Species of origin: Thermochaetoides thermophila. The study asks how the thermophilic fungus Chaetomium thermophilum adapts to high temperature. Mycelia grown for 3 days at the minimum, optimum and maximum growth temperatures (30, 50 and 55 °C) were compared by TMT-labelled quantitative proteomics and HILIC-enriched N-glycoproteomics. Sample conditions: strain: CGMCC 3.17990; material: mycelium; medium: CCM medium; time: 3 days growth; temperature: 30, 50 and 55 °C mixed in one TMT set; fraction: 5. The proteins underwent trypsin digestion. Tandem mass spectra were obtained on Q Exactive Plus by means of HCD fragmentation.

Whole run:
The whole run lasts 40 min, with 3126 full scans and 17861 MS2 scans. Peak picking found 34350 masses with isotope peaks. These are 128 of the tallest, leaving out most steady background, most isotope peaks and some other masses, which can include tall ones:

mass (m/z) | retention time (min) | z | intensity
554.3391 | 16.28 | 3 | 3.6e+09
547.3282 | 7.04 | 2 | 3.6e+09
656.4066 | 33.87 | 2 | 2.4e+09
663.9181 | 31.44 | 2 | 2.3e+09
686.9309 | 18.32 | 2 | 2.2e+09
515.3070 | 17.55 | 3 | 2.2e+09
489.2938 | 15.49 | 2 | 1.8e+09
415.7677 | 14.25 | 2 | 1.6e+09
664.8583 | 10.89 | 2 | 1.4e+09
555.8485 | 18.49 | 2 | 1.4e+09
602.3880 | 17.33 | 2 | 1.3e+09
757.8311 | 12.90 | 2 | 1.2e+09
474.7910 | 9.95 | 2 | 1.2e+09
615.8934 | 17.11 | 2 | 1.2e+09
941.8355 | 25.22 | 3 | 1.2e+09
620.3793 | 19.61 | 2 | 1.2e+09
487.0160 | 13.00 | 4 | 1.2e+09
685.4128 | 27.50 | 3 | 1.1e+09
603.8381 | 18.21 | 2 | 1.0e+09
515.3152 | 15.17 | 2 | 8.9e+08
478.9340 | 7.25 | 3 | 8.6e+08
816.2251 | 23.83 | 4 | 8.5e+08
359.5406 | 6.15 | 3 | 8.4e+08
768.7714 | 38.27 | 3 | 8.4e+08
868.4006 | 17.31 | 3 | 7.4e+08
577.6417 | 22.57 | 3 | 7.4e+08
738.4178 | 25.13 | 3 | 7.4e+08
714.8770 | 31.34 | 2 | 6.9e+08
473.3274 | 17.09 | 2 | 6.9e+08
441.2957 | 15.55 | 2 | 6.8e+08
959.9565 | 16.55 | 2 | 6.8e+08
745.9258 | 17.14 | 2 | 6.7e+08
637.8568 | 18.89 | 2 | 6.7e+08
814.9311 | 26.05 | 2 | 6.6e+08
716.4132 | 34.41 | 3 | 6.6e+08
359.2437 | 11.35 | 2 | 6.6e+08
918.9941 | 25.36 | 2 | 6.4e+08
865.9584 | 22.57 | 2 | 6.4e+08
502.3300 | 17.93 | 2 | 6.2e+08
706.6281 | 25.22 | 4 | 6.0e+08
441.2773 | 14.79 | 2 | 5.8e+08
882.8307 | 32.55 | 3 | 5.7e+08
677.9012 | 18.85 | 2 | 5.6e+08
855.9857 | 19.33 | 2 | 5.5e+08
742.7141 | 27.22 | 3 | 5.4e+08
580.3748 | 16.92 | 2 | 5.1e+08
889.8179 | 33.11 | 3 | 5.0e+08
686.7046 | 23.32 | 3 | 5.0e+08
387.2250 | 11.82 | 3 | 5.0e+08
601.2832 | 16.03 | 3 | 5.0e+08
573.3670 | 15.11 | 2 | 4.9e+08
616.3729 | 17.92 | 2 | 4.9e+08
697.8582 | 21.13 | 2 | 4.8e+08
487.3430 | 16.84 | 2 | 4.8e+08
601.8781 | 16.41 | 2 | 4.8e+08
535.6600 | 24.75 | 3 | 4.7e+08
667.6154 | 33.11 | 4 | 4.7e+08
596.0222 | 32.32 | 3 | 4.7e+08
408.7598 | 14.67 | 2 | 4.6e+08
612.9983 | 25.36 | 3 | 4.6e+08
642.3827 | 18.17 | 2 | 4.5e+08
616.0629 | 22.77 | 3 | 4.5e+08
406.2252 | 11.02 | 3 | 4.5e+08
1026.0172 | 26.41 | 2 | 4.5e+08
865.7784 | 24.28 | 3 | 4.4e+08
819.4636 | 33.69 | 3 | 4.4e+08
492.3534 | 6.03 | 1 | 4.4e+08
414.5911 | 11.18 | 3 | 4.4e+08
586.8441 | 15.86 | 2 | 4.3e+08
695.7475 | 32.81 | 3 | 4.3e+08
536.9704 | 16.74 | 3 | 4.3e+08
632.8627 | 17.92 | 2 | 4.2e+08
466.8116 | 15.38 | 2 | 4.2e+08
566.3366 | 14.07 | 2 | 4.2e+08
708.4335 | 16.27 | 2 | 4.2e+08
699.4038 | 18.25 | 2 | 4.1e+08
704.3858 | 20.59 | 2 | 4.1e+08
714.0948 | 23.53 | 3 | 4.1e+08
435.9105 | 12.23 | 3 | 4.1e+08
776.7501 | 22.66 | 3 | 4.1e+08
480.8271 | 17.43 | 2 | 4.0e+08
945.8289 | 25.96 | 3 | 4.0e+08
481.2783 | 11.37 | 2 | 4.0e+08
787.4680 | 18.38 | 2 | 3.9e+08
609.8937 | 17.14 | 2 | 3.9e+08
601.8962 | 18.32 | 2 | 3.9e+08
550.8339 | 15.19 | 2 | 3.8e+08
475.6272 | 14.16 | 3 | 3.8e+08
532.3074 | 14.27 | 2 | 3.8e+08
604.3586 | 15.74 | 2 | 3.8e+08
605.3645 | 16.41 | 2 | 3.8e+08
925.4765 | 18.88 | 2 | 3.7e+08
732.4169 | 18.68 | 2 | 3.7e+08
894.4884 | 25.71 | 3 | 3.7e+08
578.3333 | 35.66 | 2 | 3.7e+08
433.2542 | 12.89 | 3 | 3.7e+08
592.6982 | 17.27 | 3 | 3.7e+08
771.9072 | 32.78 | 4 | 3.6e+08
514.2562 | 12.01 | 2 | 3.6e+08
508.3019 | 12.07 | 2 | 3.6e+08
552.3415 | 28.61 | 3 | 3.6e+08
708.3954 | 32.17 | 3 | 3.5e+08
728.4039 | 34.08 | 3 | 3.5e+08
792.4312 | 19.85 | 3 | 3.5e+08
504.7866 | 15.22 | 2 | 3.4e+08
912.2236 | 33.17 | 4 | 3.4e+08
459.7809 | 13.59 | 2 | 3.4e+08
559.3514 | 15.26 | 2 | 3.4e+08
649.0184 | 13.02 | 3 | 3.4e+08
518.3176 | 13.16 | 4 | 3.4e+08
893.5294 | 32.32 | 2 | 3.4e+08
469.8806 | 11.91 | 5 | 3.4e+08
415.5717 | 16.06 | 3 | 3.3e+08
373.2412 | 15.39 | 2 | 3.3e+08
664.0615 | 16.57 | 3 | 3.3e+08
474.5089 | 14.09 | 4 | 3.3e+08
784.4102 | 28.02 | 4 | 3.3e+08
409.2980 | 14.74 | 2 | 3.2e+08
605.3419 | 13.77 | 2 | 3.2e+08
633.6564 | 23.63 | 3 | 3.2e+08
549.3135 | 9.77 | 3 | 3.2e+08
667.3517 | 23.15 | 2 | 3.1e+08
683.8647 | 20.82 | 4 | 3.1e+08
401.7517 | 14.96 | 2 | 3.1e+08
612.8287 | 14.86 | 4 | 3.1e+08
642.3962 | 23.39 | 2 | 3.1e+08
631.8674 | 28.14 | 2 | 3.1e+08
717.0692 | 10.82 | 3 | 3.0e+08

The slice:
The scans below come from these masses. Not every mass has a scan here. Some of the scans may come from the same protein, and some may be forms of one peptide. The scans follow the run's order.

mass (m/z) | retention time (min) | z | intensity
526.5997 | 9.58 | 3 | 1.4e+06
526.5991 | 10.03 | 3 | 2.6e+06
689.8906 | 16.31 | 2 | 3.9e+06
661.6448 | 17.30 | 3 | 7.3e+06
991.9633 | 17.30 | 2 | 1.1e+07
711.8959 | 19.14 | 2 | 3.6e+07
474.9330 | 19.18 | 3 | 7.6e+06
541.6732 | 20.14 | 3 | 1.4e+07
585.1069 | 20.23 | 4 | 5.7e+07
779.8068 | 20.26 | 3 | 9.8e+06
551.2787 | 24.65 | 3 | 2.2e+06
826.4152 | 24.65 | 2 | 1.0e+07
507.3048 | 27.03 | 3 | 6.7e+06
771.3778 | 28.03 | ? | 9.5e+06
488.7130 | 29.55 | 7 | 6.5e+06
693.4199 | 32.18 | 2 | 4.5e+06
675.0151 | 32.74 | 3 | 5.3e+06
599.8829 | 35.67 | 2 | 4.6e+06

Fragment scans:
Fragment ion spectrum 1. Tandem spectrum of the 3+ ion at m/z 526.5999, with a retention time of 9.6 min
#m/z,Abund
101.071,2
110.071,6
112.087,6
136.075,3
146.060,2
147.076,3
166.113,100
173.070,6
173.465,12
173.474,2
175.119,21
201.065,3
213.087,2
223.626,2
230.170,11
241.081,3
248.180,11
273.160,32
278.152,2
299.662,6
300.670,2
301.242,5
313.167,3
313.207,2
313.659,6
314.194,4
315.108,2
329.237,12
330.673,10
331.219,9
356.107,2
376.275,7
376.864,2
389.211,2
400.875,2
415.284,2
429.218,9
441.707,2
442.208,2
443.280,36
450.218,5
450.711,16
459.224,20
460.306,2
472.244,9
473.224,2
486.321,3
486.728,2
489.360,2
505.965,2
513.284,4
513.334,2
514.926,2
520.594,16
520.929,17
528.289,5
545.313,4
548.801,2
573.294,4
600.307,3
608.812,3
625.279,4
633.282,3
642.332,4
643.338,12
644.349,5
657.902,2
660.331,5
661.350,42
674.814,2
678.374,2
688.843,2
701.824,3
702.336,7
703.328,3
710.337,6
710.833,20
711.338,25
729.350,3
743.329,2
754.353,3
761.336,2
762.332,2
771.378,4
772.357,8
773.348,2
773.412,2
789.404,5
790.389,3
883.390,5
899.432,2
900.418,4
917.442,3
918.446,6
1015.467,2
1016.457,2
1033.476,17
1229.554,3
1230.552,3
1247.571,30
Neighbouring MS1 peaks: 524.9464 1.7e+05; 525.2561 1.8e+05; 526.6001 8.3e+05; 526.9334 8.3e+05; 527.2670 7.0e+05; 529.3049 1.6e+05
Matches:
* (tmt)-VNW(diox)QEDVDRR, fairly high, 90%
Protein: Pyruvate kinase (CTHT_0017880, G0S2N6, Chaetomium thermophilum)
Assigned peaks: y(2)++ 166.113 | b(3) 661.350 | b(2) 443.280 | y(4)++ 273.160 | b(8) 1247.571 | y(1) 175.119 | y(7)++ 459.224 | b(6) 1033.476 | parent-NH3+++ 520.929 | parent-H2O+++ 520.594 | y(7)-NH3++ 450.711 | b(3)-H2O 643.338 | b(1) 329.237 | whole tag 230.170 | y(5)++ 330.673 | y(2) 331.219 | y(3)-NH3 429.218 | y(6)-NH3 772.357 | b(9)++ 702.336 | imm. R-NH3 112.087 | b(5) 918.446 | a(1) 301.242 | y(7)-H2O++ 450.218 | b(4) 789.404 | y(4)-NH3 528.289 | y(2)-NH3 314.194 | y(9)++ 625.279 | y(7)-NH3 900.418 | y(5)-H2O 642.332 | y(4) 545.313 | y(6)-H2O 771.378 | b(8)-NH3 1230.552 | y(7) 917.442 | b(8)-H2O 1229.554 | a(2) 415.284 | y(3)++ 223.626 | b(6)-NH3 1016.457 | y(7)-H2O 899.432 | b(6)-H2O 1015.467 | y(2)-H2O 313.207 | imm. Q 101.071

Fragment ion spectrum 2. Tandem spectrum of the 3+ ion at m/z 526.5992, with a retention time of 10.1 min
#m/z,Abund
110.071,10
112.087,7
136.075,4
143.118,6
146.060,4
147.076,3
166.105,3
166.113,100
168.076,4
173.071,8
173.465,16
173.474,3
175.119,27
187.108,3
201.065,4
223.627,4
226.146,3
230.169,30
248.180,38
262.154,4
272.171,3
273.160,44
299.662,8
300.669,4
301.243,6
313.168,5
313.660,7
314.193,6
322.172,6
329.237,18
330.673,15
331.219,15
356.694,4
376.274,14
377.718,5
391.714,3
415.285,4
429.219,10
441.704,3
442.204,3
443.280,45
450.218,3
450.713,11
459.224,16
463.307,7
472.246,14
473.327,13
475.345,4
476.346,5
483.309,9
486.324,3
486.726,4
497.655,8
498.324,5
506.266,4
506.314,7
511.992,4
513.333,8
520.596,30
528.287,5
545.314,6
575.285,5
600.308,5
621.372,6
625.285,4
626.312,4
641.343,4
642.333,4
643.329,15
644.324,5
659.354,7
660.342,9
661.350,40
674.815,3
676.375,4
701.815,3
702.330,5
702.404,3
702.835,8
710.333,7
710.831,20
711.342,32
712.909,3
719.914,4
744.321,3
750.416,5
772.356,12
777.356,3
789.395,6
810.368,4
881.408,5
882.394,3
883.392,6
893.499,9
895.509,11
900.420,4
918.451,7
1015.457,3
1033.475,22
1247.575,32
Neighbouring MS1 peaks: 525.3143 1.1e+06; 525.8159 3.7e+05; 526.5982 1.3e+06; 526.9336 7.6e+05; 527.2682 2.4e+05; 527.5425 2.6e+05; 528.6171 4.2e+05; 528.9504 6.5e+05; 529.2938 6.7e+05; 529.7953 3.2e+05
The same precursor as scan 1. Shared peaks include that scan's y(2), y(2)++, y(3)++, y(4), y(4)++, y(5)++, y(7)++ and y(9)++.
Matches:
* (tmt)-VNW(diox)QEDVDRR, fairly high, 90%
Protein: Pyruvate kinase (CTHT_0017880, G0S2N6, Chaetomium thermophilum)
Assigned peaks: y(2)++ 166.113 | b(2) 443.280 | y(4)++ 273.160 | b(3) 661.350 | b(8) 1247.575 | whole tag 230.169 | parent-H2O+++ 520.596 | y(1) 175.119 | b(6) 1033.475 | b(1) 329.237 | y(7)++ 459.224 | y(2) 331.219 | y(5)++ 330.673 | y(6)-NH3 772.356 | y(7)-NH3++ 450.713 | y(3)-NH3 429.219 | y(5) 660.342 | imm. R-NH3 112.087 | b(5) 918.451 | y(2)-NH3 314.193 | y(4) 545.314 | parent++ 789.395 | a(1) 301.243 | b(3)-NH3 644.324 | y(4)-NH3 528.287 | y(7)-NH3 900.420 | y(5)-H2O 642.333 | a(2) 415.285 | y(3)++ 223.627 | y(9)++ 625.285 | b(6)-H2O 1015.457 | y(7)-H2O++ 450.218

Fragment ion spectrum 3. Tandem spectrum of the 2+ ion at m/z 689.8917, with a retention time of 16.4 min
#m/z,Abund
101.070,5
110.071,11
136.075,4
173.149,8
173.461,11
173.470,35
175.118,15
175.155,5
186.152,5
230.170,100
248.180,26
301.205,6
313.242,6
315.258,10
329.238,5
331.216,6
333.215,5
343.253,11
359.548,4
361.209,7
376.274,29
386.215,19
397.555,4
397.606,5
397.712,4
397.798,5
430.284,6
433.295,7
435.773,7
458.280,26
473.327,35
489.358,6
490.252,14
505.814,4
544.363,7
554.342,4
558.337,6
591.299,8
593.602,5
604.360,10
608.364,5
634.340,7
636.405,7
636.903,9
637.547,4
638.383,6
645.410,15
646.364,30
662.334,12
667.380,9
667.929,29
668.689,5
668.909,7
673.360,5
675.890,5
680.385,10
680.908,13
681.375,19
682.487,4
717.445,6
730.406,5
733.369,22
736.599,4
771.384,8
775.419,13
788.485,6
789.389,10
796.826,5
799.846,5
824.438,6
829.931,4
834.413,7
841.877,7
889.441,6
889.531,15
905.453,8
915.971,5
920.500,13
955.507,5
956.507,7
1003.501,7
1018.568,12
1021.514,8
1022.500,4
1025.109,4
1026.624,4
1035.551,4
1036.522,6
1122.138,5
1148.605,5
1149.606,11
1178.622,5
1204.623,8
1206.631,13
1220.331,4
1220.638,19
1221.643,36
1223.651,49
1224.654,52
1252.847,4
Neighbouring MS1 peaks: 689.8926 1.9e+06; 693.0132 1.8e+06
Matches:
* (tmt)-METALNNK(tmt), fairly high, 90%
Protein: HPt domain-containing protein (CTHT_0013690, G0S1I2, Chaetomium thermophilum)
Assigned peaks: whole tag 230.170 | y(1) 376.274 | parent-NH3++ 681.375 | y(6) 889.531 | b(2) 490.252 | b(5) 775.419 | b(4) 662.334 | y(7) 1018.568 | y(3) 604.360 | b(3) 591.299 | b(1) 361.209 | a(4) 634.340 | b(7) 1003.501 | y(4) 717.445 | y(5) 788.485 | a(1) 333.215

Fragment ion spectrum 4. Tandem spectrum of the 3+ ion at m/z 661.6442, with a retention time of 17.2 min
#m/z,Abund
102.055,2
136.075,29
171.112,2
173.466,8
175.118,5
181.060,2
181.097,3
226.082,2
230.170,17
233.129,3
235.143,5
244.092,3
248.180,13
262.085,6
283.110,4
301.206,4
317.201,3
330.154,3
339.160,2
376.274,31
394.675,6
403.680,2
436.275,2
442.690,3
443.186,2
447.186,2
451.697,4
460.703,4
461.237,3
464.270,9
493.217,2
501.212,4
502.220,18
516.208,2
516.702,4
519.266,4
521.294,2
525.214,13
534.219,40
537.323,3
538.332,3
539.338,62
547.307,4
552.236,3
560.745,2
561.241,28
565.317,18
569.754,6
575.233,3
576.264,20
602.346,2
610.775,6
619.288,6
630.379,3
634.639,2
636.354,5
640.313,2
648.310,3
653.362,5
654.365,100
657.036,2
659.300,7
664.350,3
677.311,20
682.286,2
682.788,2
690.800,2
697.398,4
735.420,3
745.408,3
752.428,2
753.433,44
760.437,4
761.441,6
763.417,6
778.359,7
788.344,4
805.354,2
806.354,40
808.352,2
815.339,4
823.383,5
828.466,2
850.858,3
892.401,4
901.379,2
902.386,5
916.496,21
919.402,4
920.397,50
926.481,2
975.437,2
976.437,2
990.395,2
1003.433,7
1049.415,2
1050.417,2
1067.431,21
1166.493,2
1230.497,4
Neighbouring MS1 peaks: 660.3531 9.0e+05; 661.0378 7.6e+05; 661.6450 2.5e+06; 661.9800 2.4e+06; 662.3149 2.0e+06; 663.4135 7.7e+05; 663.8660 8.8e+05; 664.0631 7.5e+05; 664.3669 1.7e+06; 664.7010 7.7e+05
Matches:
* (tmt)-AC(cam)DTENM(ox)YVDYK(tmt), high, 99%
Protein: Pyruvate kinase (CTHT_0017880, G0S2N6, Chaetomium thermophilum)
Assigned peaks: y(3) 654.365 | y(2) 539.338 | b(6) 920.397 | y(4) 753.433 | b(5) 806.354 | y(1) 376.274 | imm. Y 136.075 | b(7) 1067.431 | y(5) 916.496 | b(4) 677.311 | b(3) 576.264 | whole tag 230.170 | b(7)-CH4SO 1003.433 | a(5) 778.359 | b(4)-H2O 659.300 | int(NM(ox)) 262.085 | y(3)-H2O 636.354 | b(6)-H2O 902.386 | b(8) 1230.497 | b(5)-H2O 788.344 | a(6) 892.401 | b(1) 301.206 | y(4)-H2O 735.420 | b(2) 461.237 | int(EN) 244.092 | b(8)-CH4SO 1166.493 | b(7)-H2O isotope 1050.417 | int(EN-H2O) 226.082 | parent-CH4SO+++ 640.313 | b(7)-H2O 1049.415 | imm. E 102.055

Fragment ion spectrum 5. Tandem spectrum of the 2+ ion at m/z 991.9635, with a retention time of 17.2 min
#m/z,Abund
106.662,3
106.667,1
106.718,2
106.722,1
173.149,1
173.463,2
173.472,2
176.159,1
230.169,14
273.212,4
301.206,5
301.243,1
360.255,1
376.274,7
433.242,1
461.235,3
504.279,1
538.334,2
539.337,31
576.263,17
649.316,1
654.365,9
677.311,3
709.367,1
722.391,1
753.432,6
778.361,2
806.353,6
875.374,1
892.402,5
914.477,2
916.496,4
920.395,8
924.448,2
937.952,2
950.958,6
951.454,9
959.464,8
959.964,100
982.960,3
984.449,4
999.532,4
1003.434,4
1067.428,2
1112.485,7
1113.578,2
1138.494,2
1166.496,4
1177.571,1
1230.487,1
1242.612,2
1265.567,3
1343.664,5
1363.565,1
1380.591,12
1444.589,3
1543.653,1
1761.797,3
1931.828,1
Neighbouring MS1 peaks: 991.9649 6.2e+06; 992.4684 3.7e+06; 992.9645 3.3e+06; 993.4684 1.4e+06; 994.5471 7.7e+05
Same neutral mass as scan 4, in a different charge state and at about the same time. Recurring here: scan 4's b(6), b(7), b(8), y(1), y(2), y(3), y(4) and y(5).
Matches:
* (tmt)-AC(cam)DTENM(ox)YVDYK(tmt), high, 99%
Protein: Pyruvate kinase (CTHT_0017880, G0S2N6, Chaetomium thermophilum)
Assigned peaks: parent-CH4SO++ 959.964 | y(2) 539.337 | b(3) 576.263 | whole tag 230.169 | b(10)-CH4SO 1380.591 | y(3) 654.365 | b(6) 920.395 | y(1) 376.274 | b(5) 806.353 | y(4) 753.432 | a(6) 892.402 | b(1) 301.206 | y(9)-CH4SO 1343.664 | y(5) 916.496 | b(8)-CH4SO 1166.496 | b(7)-CH4SO 1003.434 | a(1) 273.212 | y(6)-CH4SO 999.532 | b(4) 677.311 | b(9)-CH4SO 1265.567 | parent-H2O++ 982.960 | b(10) 1444.589 | b(2) 461.235 | y(7)-CH4SO 1113.578 | a(5) 778.361 | b(7) 1067.428 | y(8)-CH4SO 1242.612 | b(8) 1230.487 | y(7) 1177.571 | b(11)-CH4SO 1543.653 | a(4) 649.316 | a(2) 433.242

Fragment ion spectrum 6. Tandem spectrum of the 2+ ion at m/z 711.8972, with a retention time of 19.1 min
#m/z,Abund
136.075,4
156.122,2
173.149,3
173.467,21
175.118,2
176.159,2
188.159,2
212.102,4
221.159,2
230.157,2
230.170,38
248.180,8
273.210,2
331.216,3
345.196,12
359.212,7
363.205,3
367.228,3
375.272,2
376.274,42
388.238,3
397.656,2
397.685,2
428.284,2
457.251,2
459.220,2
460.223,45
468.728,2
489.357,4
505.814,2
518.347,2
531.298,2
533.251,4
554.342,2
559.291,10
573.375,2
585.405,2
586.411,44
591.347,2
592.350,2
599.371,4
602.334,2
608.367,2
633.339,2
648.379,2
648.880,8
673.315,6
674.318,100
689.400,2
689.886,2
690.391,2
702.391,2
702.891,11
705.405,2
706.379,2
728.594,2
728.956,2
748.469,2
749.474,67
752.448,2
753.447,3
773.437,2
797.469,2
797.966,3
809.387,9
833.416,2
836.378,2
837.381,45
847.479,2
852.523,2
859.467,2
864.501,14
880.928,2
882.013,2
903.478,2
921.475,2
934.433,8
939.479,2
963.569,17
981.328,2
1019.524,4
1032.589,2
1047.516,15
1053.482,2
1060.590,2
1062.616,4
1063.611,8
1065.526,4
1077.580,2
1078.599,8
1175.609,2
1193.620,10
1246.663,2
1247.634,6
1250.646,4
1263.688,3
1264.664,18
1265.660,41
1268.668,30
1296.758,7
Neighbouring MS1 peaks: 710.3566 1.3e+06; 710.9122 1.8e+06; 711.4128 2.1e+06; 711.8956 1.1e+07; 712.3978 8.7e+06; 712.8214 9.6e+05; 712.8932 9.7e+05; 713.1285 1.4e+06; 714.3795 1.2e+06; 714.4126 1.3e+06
Matches:
* (tmt)-DDVDYPIK(tmt), high, 99%
Protein: Pyruvate kinase (CTHT_0017880, G0S2N6, Chaetomium thermophilum)
Assigned peaks: b(4) 674.318 | y(4) 749.474 | b(5) 837.381 | b(2) 460.223 | y(3) 586.411 | y(1) 376.274 | whole tag 230.170 | y(6) 963.569 | b(7) 1047.516 | y(5) 864.501 | b(1) 345.196 | parent-H2O++ 702.891 | b(3) 559.291 | a(5) 809.387 | b(6) 934.433 | y(7) 1078.599 | y(2) 489.357 | a(7) 1019.524 | imm. Y 136.075 | y(5)-NH3 847.479 | a(3) 531.298 | y(7)-H2O 1060.590
Probably mixed in: (tmt)-EPNVSFAAK(tmt) (2+, m/z 710.91): y(3) 518.347 | y(5) 752.448 | b(6) 903.478 | y(8) 1062.616

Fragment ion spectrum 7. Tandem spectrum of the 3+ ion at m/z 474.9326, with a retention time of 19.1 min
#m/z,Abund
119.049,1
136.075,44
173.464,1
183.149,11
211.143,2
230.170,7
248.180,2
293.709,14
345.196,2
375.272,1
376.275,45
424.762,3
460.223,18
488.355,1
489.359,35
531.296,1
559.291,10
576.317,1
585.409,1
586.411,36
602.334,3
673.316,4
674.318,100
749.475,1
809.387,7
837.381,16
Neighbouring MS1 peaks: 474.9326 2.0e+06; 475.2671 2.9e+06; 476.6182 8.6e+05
Same neutral mass as scan 6, at another charge and at about the same time. Recurring here: that scan's b(2), b(3), b(4), b(5), y(1), y(2), y(3) and y(4).
Matches:
* (tmt)-DDVDYPIK(tmt), high, 99%
Protein: Pyruvate kinase (CTHT_0017880, G0S2N6, Chaetomium thermophilum)
Assigned peaks: b(4) 674.318 | y(1) 376.275 | imm. Y 136.075 | y(3) 586.411 | y(2) 489.359 | b(2) 460.223 | b(5) 837.381 | y(3)++ 293.709 | int(PI-CO) 183.149 | b(3) 559.291 | a(5) 809.387 | whole tag 230.170 | b(1) 345.196 | int(PI) 211.143 | y(4) 749.475 | a(3) 531.296

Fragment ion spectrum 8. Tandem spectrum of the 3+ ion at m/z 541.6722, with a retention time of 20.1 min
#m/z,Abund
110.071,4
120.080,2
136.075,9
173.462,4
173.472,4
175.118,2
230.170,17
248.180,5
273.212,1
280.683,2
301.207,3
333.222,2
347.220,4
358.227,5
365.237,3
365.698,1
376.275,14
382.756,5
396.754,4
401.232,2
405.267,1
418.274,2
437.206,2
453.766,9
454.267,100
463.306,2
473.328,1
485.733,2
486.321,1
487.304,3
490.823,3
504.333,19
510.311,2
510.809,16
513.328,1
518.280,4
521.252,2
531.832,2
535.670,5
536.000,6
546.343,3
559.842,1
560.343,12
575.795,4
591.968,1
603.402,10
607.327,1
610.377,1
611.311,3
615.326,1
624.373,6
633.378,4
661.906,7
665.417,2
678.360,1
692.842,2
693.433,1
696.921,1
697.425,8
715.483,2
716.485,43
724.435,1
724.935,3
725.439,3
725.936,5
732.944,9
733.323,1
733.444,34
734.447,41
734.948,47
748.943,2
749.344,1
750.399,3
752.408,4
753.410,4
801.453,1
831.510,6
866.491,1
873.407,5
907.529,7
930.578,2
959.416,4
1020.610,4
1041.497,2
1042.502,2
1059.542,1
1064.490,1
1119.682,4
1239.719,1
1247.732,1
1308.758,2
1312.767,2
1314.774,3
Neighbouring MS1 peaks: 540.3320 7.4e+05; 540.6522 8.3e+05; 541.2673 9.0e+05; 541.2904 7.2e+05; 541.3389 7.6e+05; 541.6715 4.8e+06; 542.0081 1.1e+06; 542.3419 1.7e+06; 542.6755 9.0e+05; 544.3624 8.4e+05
Matches: no reliable match

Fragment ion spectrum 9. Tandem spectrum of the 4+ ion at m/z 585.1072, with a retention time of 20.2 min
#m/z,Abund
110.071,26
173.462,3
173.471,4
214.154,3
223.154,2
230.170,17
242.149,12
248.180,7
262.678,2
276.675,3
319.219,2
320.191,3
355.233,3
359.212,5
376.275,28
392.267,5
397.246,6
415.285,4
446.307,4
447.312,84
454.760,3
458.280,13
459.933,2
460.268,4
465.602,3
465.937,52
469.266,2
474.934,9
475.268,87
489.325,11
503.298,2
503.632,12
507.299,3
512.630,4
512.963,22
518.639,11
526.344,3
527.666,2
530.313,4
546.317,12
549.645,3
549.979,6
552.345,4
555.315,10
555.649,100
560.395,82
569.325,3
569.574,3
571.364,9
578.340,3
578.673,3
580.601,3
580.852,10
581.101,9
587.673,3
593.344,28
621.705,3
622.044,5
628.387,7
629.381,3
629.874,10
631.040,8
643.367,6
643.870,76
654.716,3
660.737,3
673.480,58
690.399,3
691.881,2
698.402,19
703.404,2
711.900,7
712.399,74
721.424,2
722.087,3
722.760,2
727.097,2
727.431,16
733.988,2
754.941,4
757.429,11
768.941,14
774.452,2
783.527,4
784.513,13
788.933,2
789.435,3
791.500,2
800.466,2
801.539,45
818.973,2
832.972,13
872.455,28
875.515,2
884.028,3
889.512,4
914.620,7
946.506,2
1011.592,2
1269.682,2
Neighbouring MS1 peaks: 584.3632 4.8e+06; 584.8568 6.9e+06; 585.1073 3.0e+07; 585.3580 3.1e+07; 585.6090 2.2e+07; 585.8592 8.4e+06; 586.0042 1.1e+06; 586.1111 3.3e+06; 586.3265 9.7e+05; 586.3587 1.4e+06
Matches:
* (tmt)-EVLGEDGK(tmt)HIQIIAK(tmt), high, 99%
Protein: Pyruvate kinase (CTHT_0017880, G0S2N6, Chaetomium thermophilum)
Assigned peaks: b(11)+++ 555.649 | b(9)+++ 475.268 | y(2) 447.312 | y(3) 560.395 | b(8)++ 643.870 | b(9)++ 712.399 | y(4) 673.480 | y(5) 801.539 | y(1) 376.275 | b(12)+++ 593.344 | b(6) 872.455 | imm. H 110.071 | b(10)+++ 512.963 | whole tag 230.170 | b(10)++ 768.941 | y(5)-NH3 784.513 | b(11)++ 832.972 | b(2) 458.280 | int(IQ) 242.149 | y(9)+++ 489.325 | b(5) 757.429 | parent-NH3++++ 580.852 | b(3) 571.364 | parent-NH3++++ isotope 581.101 | b(13)+++ 631.040 | b(4) 628.387 | y(6) 914.620 | b(1) 359.212 | int(GK(tmt)) 415.285 | b(12)++ 889.512 | int(GK(tmt)H) 552.345 | int(DGK(tmt)) 530.313 | int(IQI) 355.233 | y(12)++ 884.028 | parent-H2O++++ 580.601 | b(14)+++ 654.716 | int(IQ-CO) 214.154 | y(7)++ 526.344 | y(12)-NH3++ 875.515 | y(10)+++ 527.666

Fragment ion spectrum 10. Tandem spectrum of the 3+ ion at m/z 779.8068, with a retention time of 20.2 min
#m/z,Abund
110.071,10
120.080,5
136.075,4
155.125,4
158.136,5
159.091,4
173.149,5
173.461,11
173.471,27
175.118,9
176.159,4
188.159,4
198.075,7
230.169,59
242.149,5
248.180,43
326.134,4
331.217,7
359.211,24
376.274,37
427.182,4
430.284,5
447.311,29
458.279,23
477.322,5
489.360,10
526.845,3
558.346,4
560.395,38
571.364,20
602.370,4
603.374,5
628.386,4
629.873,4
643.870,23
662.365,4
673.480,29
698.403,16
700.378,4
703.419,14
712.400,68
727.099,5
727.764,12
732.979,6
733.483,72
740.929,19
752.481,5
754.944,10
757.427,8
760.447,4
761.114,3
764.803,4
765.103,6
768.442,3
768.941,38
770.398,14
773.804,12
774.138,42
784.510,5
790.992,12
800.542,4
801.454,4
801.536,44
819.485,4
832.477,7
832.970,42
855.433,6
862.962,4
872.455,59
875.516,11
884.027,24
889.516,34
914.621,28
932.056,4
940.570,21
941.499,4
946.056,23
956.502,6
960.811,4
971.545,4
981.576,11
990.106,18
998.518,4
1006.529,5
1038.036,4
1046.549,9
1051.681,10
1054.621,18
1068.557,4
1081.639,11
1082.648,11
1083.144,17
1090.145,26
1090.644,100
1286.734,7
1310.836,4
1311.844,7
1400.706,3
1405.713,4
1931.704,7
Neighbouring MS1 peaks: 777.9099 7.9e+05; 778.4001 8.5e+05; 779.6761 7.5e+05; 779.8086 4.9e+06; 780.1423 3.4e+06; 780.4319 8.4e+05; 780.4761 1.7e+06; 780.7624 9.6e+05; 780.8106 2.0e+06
The same neutral mass as scan 9, in a different charge state and at about the same time. Shared peaks include that scan's b(12)++, y(1), y(2), y(3), y(4), y(5), y(6) and y(12)++.
Matches:
* (tmt)-EVLGEDGK(tmt)HIQIIAK(tmt), high, 99%
Protein: Pyruvate kinase (CTHT_0017880, G0S2N6, Chaetomium thermophilum)
Assigned peaks: y(9)++ 733.483 | b(9)++ 712.400 | b(6) 872.455 | whole tag 230.169 | y(5) 801.536 | parent-NH3+++ 774.138 | b(11)++ 832.970 | b(10)++ 768.941 | y(3) 560.395 | y(1) 376.274 | b(12)++ 889.516 | y(2) 447.311 | y(4) 673.480 | y(6) 914.621 | b(1) 359.211 | y(12)++ 884.027 | b(8)++ 643.870 | b(2) 458.279 | b(13)++ 946.056 | y(13)++ 940.570 | b(3) 571.364 | y(14)++ 990.106 | y(10)++ 790.992 | parent-H2O+++ 773.804 | b(14)++ 981.576 | y(12)-NH3++ 875.516 | imm. H 110.071 | y(7) 1051.681 | b(5) 757.427 | b(8) 1286.734 | a(1) 331.217 | int(IQ) 242.149 | y(5)-NH3 784.510 | a(2) 430.284 | y(13)-NH3++ 932.056 | b(4) 628.386

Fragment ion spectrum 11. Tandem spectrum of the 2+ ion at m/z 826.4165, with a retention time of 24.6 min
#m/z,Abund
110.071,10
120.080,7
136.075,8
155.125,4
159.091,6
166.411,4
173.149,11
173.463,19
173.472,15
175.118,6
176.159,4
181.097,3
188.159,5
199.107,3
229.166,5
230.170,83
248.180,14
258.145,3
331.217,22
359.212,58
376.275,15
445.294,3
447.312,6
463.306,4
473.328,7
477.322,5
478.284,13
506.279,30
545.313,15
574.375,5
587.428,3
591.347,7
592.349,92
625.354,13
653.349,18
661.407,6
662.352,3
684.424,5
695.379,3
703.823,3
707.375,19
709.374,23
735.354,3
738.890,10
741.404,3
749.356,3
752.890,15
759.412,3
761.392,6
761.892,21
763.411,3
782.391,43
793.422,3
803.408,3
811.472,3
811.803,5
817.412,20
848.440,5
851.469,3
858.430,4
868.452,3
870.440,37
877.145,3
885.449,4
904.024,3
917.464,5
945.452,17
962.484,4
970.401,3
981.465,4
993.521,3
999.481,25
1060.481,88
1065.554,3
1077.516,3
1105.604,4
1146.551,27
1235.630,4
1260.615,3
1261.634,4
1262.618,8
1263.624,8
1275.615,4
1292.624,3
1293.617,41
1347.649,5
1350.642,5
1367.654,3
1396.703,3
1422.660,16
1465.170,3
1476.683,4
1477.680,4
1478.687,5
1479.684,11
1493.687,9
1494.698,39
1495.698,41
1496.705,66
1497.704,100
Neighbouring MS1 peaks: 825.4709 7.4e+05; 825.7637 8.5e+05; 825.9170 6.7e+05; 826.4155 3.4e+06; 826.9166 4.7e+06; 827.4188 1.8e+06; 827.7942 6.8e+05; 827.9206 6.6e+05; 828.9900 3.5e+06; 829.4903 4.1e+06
Matches:
* (tmt)-EFFEYDK(tmt)SE, high, 99%
Protein: HPt domain-containing protein (CTHT_0013690, G0S1I2, Chaetomium thermophilum)
Assigned peaks: y(3) 592.349 | b(6) 1060.481 | whole tag 230.170 | b(1) 359.212 | b(4) 782.391 | y(8) 1293.617 | y(5) 870.440 | b(2) 506.279 | y(7) 1146.551 | y(6) 999.481 | b(7)++ 709.374 | a(1) 331.217 | parent-H2O++ 817.412 | y(4) 707.375 | b(3) 653.349 | b(5) 945.452 | b(8)++ 752.890 | a(2) 478.284 | a(3) 625.354 | imm. Y 136.075 | imm. F 120.080 | a(5) 917.464 | y(8)-H2O 1275.615 | y(6)-H2O 981.465 | int(K(tmt)S) 445.294

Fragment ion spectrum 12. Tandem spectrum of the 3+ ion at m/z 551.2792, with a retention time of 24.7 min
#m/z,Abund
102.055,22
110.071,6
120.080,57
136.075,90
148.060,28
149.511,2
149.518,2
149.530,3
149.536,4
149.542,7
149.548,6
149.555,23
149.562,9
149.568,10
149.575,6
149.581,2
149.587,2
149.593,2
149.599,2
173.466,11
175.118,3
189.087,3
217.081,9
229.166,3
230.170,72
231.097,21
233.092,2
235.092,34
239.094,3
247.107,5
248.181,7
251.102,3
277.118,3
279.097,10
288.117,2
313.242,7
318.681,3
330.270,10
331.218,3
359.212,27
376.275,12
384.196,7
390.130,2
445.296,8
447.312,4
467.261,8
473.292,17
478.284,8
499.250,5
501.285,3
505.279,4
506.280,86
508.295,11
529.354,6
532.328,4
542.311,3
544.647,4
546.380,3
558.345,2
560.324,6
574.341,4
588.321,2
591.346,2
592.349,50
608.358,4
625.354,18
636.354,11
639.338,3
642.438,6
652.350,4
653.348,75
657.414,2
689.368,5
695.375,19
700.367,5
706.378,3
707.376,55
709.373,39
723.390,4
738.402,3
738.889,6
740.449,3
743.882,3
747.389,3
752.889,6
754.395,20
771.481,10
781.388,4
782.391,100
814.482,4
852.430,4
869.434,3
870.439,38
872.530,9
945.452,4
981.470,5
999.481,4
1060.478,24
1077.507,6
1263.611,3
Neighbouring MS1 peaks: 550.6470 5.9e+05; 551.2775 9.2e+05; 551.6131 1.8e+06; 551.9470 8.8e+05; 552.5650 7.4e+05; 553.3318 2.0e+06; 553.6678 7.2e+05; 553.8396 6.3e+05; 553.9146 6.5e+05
Same neutral mass as scan 11, at another charge and at about the same time. Shared peaks include that scan's b(5), b(6), b(7)++, b(8)++, y(3), y(4), y(5) and y(6).
Matches:
* (tmt)-EFFEYDK(tmt)SE, high, 99%
Protein: HPt domain-containing protein (CTHT_0013690, G0S1I2, Chaetomium thermophilum)
Assigned peaks: b(4) 782.391 | imm. Y 136.075 | b(2) 506.280 | b(3) 653.348 | whole tag 230.170 | imm. F 120.080 | y(4) 707.376 | y(3) 592.349 | b(7)++ 709.373 | y(5) 870.439 | y(2) 235.092 | y(1) 148.060 | b(1) 359.212 | b(6) 1060.478 | imm. E 102.055 | a(4) 754.395 | a(3) 625.354 | int(DK(tmt)) 473.292 | int(YDK(tmt)) 636.354 | int(YD) 279.097 | y(2)-H2O 217.081 | int(K(tmt)S) 445.296 | a(2) 478.284 | int(DK(tmt)S) 560.324 | b(8)++ 752.889 | y(6)-H2O 981.470 | y(4)-H2O 689.368 | b(7)-H2O++ 700.367 | int(YDK(tmt)S) 723.390 | y(3)-H2O 574.341 | y(6) 999.481 | y(5)-H2O 852.430 | b(5) 945.452 | int(YD-CO) 251.102 | int(FE) 277.118 | b(8)-H2O++ 743.882 | a(1) 331.218 | int(DK(tmt)S-H2O) 542.311

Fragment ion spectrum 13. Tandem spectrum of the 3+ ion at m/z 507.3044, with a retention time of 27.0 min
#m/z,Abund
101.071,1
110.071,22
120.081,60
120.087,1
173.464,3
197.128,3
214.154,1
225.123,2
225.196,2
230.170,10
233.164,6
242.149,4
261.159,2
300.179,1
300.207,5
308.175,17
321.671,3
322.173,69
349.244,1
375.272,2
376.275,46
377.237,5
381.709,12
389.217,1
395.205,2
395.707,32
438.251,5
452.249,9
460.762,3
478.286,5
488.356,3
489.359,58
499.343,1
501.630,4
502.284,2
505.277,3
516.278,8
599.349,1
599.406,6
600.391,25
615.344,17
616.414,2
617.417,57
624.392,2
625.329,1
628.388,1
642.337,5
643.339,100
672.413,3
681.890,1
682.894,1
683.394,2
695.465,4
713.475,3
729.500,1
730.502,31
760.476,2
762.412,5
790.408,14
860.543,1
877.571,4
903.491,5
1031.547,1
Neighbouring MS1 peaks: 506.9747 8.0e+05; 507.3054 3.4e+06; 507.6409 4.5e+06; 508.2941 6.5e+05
Matches:
* (tmt)-FEHFLQLK(tmt), high, 99%
Protein: HCNGP-like protein (CTHT_0003720, G0RZP7, Chaetomium thermophilum)
Assigned peaks: b(3) 643.339 | b(3)++ 322.173 | imm. F 120.081 | y(2) 489.359 | y(3) 617.417 | y(1) 376.275 | b(4)++ 395.707 | y(4) 730.502 | y(3)-NH3 600.391 | imm. H 110.071 | a(3) 615.344 | b(4) 790.408 | whole tag 230.170 | b(5)++ 452.249 | b(6)++ 516.278 | int(FL-CO) 233.164 | y(3)-H2O 599.406 | b(5) 903.491 | a(2) 478.286 | b(1) 377.237 | a(4) 762.412 | parent-NH3+++ 501.630 | y(5) 877.571 | int(LQ) 242.149 | y(4)-NH3 713.475 | int(FL) 261.159 | b(3)-H2O 625.329 | a(1) 349.244 | y(5)-NH3 860.543 | int(LQ-CO) 214.154 | int(FLQ) 389.217 | b(6) 1031.547 | imm. Q 101.071

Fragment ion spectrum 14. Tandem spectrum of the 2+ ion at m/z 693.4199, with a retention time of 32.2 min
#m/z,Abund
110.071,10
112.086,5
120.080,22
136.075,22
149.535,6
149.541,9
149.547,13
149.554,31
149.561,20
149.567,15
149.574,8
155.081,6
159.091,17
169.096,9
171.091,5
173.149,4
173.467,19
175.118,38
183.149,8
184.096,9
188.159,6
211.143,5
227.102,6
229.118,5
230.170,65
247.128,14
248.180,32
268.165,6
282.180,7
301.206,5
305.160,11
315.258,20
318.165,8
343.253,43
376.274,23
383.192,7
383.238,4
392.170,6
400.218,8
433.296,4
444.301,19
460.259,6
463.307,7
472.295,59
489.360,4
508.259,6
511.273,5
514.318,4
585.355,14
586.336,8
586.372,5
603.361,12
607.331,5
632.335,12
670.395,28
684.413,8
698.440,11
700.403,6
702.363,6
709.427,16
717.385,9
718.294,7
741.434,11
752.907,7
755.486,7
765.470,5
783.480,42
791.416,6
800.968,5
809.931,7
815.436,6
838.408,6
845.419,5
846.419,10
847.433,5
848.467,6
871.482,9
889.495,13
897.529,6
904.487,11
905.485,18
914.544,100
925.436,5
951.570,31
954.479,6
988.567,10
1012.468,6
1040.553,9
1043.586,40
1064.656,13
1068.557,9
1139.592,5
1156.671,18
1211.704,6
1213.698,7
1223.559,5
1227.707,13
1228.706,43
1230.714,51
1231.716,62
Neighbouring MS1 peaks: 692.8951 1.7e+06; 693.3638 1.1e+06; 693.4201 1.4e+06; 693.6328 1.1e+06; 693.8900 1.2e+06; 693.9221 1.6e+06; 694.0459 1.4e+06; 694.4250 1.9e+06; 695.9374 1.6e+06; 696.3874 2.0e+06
Matches:
* (tmt)-LEPTLPALFR, high, 99%
Protein: CID domain-containing protein (CTHT_0061280, G0SF97, Chaetomium thermophilum)
Assigned peaks: y(8) 914.544 | whole tag 230.170 | b(2) 472.295 | b(1) 343.253 | b(5) 783.480 | y(9) 1043.586 | y(1) 175.118 | b(7) 951.570 | b(4) 670.395 | imm. F 120.080 | a(1) 315.258 | a(2) 444.301 | b(8) 1064.656 | y(5) 603.361 | y(2)-NH3 305.160 | y(5)-NH3 586.336 | parent-H2O++ 684.413 | a(5) 755.486 | int(LPA) 282.180 | b(5)-H2O 765.470 | imm. R-NH3 112.086

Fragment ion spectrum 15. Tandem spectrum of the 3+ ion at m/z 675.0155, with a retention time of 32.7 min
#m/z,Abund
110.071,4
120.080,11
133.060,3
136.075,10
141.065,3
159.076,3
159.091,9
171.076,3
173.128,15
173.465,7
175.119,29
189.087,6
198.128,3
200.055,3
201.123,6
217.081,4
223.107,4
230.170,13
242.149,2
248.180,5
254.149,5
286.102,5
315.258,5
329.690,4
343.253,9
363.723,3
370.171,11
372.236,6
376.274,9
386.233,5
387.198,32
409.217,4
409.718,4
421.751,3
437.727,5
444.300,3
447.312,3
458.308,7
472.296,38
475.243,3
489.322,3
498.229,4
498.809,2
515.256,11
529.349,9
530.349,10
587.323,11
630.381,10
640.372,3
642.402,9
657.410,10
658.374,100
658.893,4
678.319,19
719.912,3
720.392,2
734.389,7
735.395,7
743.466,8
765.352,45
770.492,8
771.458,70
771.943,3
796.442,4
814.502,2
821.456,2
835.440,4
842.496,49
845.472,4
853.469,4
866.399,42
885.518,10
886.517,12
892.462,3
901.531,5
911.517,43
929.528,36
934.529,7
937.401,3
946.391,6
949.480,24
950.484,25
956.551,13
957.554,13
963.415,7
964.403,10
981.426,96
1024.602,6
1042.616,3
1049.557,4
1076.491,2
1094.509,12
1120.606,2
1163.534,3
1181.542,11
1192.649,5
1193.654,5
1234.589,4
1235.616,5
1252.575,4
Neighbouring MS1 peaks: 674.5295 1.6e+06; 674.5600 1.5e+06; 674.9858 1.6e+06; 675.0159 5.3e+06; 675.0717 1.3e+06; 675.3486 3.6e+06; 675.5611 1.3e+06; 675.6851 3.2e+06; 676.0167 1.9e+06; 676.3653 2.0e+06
Matches:
* (tmt)-IEWLASLN(deam)TSYQPDR, high, 99%
Protein: Pyruvate kinase (CTHT_0017880, G0S2N6, Chaetomium thermophilum)
Assigned peaks: b(3) 658.374 | y(8) 981.426 | b(4) 771.458 | b(5) 842.496 | y(6) 765.352 | b(6)-H2O 911.517 | y(7) 866.399 | b(2) 472.296 | b(6) 929.528 | y(3) 387.198 | y(1) 175.119 | y(5) 678.319 | int(SL-CO) 173.128 | whole tag 230.170 | y(9) 1094.509 | y(10) 1181.542 | y(4) 515.256 | y(3)-NH3 370.171 | a(3) 630.381 | y(8)-NH3 964.403 | imm. Y 136.075 | b(1) 343.253 | imm. W 159.091 | a(4) 743.466 | y(8)-H2O 963.415 | int(SL) 201.123 | int(TS) 189.087 | b(7)-H2O 1024.602 | a(1) 315.258 | a(6) 901.531 | y(11) 1252.575 | y(4)-NH3 498.229 | int(N(deam)T) 217.081 | int(TS-H2O) 171.076 | y(10)-H2O 1163.534 | a(2) 444.300 | b(7) 1042.616 | int(AS-H2O) 141.065 | int(AS) 159.076 | y(9)-H2O 1076.491 | a(5) 814.502

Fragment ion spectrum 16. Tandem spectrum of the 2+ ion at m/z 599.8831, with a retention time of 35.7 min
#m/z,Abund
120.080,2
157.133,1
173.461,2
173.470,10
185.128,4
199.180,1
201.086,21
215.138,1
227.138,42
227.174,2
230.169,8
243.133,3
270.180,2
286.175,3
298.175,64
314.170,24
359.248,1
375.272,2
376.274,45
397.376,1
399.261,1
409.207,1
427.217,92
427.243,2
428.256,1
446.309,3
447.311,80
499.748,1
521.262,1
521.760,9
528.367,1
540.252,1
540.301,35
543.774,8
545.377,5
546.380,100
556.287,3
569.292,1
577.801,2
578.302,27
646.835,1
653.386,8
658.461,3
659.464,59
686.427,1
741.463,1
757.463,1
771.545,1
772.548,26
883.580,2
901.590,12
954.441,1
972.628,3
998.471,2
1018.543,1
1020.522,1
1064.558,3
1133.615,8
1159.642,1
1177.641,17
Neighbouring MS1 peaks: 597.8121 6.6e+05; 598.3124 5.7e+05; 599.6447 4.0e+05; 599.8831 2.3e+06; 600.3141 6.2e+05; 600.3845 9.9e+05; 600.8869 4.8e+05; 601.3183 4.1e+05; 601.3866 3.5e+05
Matches:
* (ac)-ALAELIVAK(tmt), high, 99%
Protein: CID domain-containing protein (CTHT_0061280, G0SF97, Chaetomium thermophilum)
Assigned peaks: y(3) 546.380 | b(4) 427.217 | y(2) 447.311 | b(3) 298.175 | y(4) 659.464 | y(1) 376.274 | b(2) 227.138 | b(5) 540.301 | y(5) 772.548 | int(LAE) 314.170 | int(AE) 201.086 | y(6) 901.590 | b(6) 653.386 | whole tag 230.169 | int(LA) 185.128 | int(EL) 243.133 | y(7) 972.628 | a(3) 270.180 | y(6)-H2O 883.580 | int(LI) 227.174 | int(LI-CO) 199.180 | y(3)-H2O 528.367 | int(EL-CO) 215.138 | b(4)-H2O 409.207 | int(LA-CO) 157.133 | y(1)-NH3 359.248

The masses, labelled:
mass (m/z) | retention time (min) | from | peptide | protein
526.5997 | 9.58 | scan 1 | (tmt)-VNW(diox)QEDVDRR | Pyruvate kinase (G0S2N6)
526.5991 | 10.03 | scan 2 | (tmt)-VNW(diox)QEDVDRR | Pyruvate kinase (G0S2N6)
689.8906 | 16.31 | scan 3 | (tmt)-METALNNK(tmt) | HPt domain-containing protein (G0S1I2)
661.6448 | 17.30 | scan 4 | (tmt)-AC(cam)DTENM(ox)YVDYK(tmt) | Pyruvate kinase (G0S2N6)
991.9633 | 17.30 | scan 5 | (tmt)-AC(cam)DTENM(ox)YVDYK(tmt) | Pyruvate kinase (G0S2N6)
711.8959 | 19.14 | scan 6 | (tmt)-DDVDYPIK(tmt) | Pyruvate kinase (G0S2N6)
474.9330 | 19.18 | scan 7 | (tmt)-DDVDYPIK(tmt) | Pyruvate kinase (G0S2N6)
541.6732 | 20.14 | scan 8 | unassigned | -
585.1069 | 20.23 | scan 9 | (tmt)-EVLGEDGK(tmt)HIQIIAK(tmt) | Pyruvate kinase (G0S2N6)
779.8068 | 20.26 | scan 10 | (tmt)-EVLGEDGK(tmt)HIQIIAK(tmt) | Pyruvate kinase (G0S2N6)
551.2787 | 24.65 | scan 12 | (tmt)-EFFEYDK(tmt)SE | HPt domain-containing protein (G0S1I2)
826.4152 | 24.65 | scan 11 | (tmt)-EFFEYDK(tmt)SE | HPt domain-containing protein (G0S1I2)
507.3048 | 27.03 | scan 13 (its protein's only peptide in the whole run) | (tmt)-FEHFLQLK(tmt) | HCNGP-like protein (G0RZP7) (rests on one peptide)
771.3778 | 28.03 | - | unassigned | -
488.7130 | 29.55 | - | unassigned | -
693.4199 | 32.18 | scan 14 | (tmt)-LEPTLPALFR | CID domain-containing protein (G0SF97)
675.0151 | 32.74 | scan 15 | (tmt)-IEWLASLN(deam)TSYQPDR | Pyruvate kinase (G0S2N6)
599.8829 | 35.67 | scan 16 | (ac)-ALAELIVAK(tmt) | CID domain-containing protein (G0SF97)

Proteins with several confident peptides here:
- Scans 1, 2, 4, 5, 6, 7, 9, 10 and 15: 5 peptides of Pyruvate kinase (CTHT_0017880, G0S2N6, Chaetomium thermophilum). These scans cover residues 15-29, 110-117, 133-144, 239-253 and 467-476 of its 528 residues.
- Scans 3, 11 and 12: 2 peptides of HPt domain-containing protein (CTHT_0013690, G0S1I2, Chaetomium thermophilum). These scans cover residues 88-95 and 170-178 of its 178 residues.
- Scans 14 and 16: 2 peptides of CID domain-containing protein (CTHT_0061280, G0SF97, Chaetomium thermophilum). These scans cover residues 2-10 and 132-141 of its 612 residues.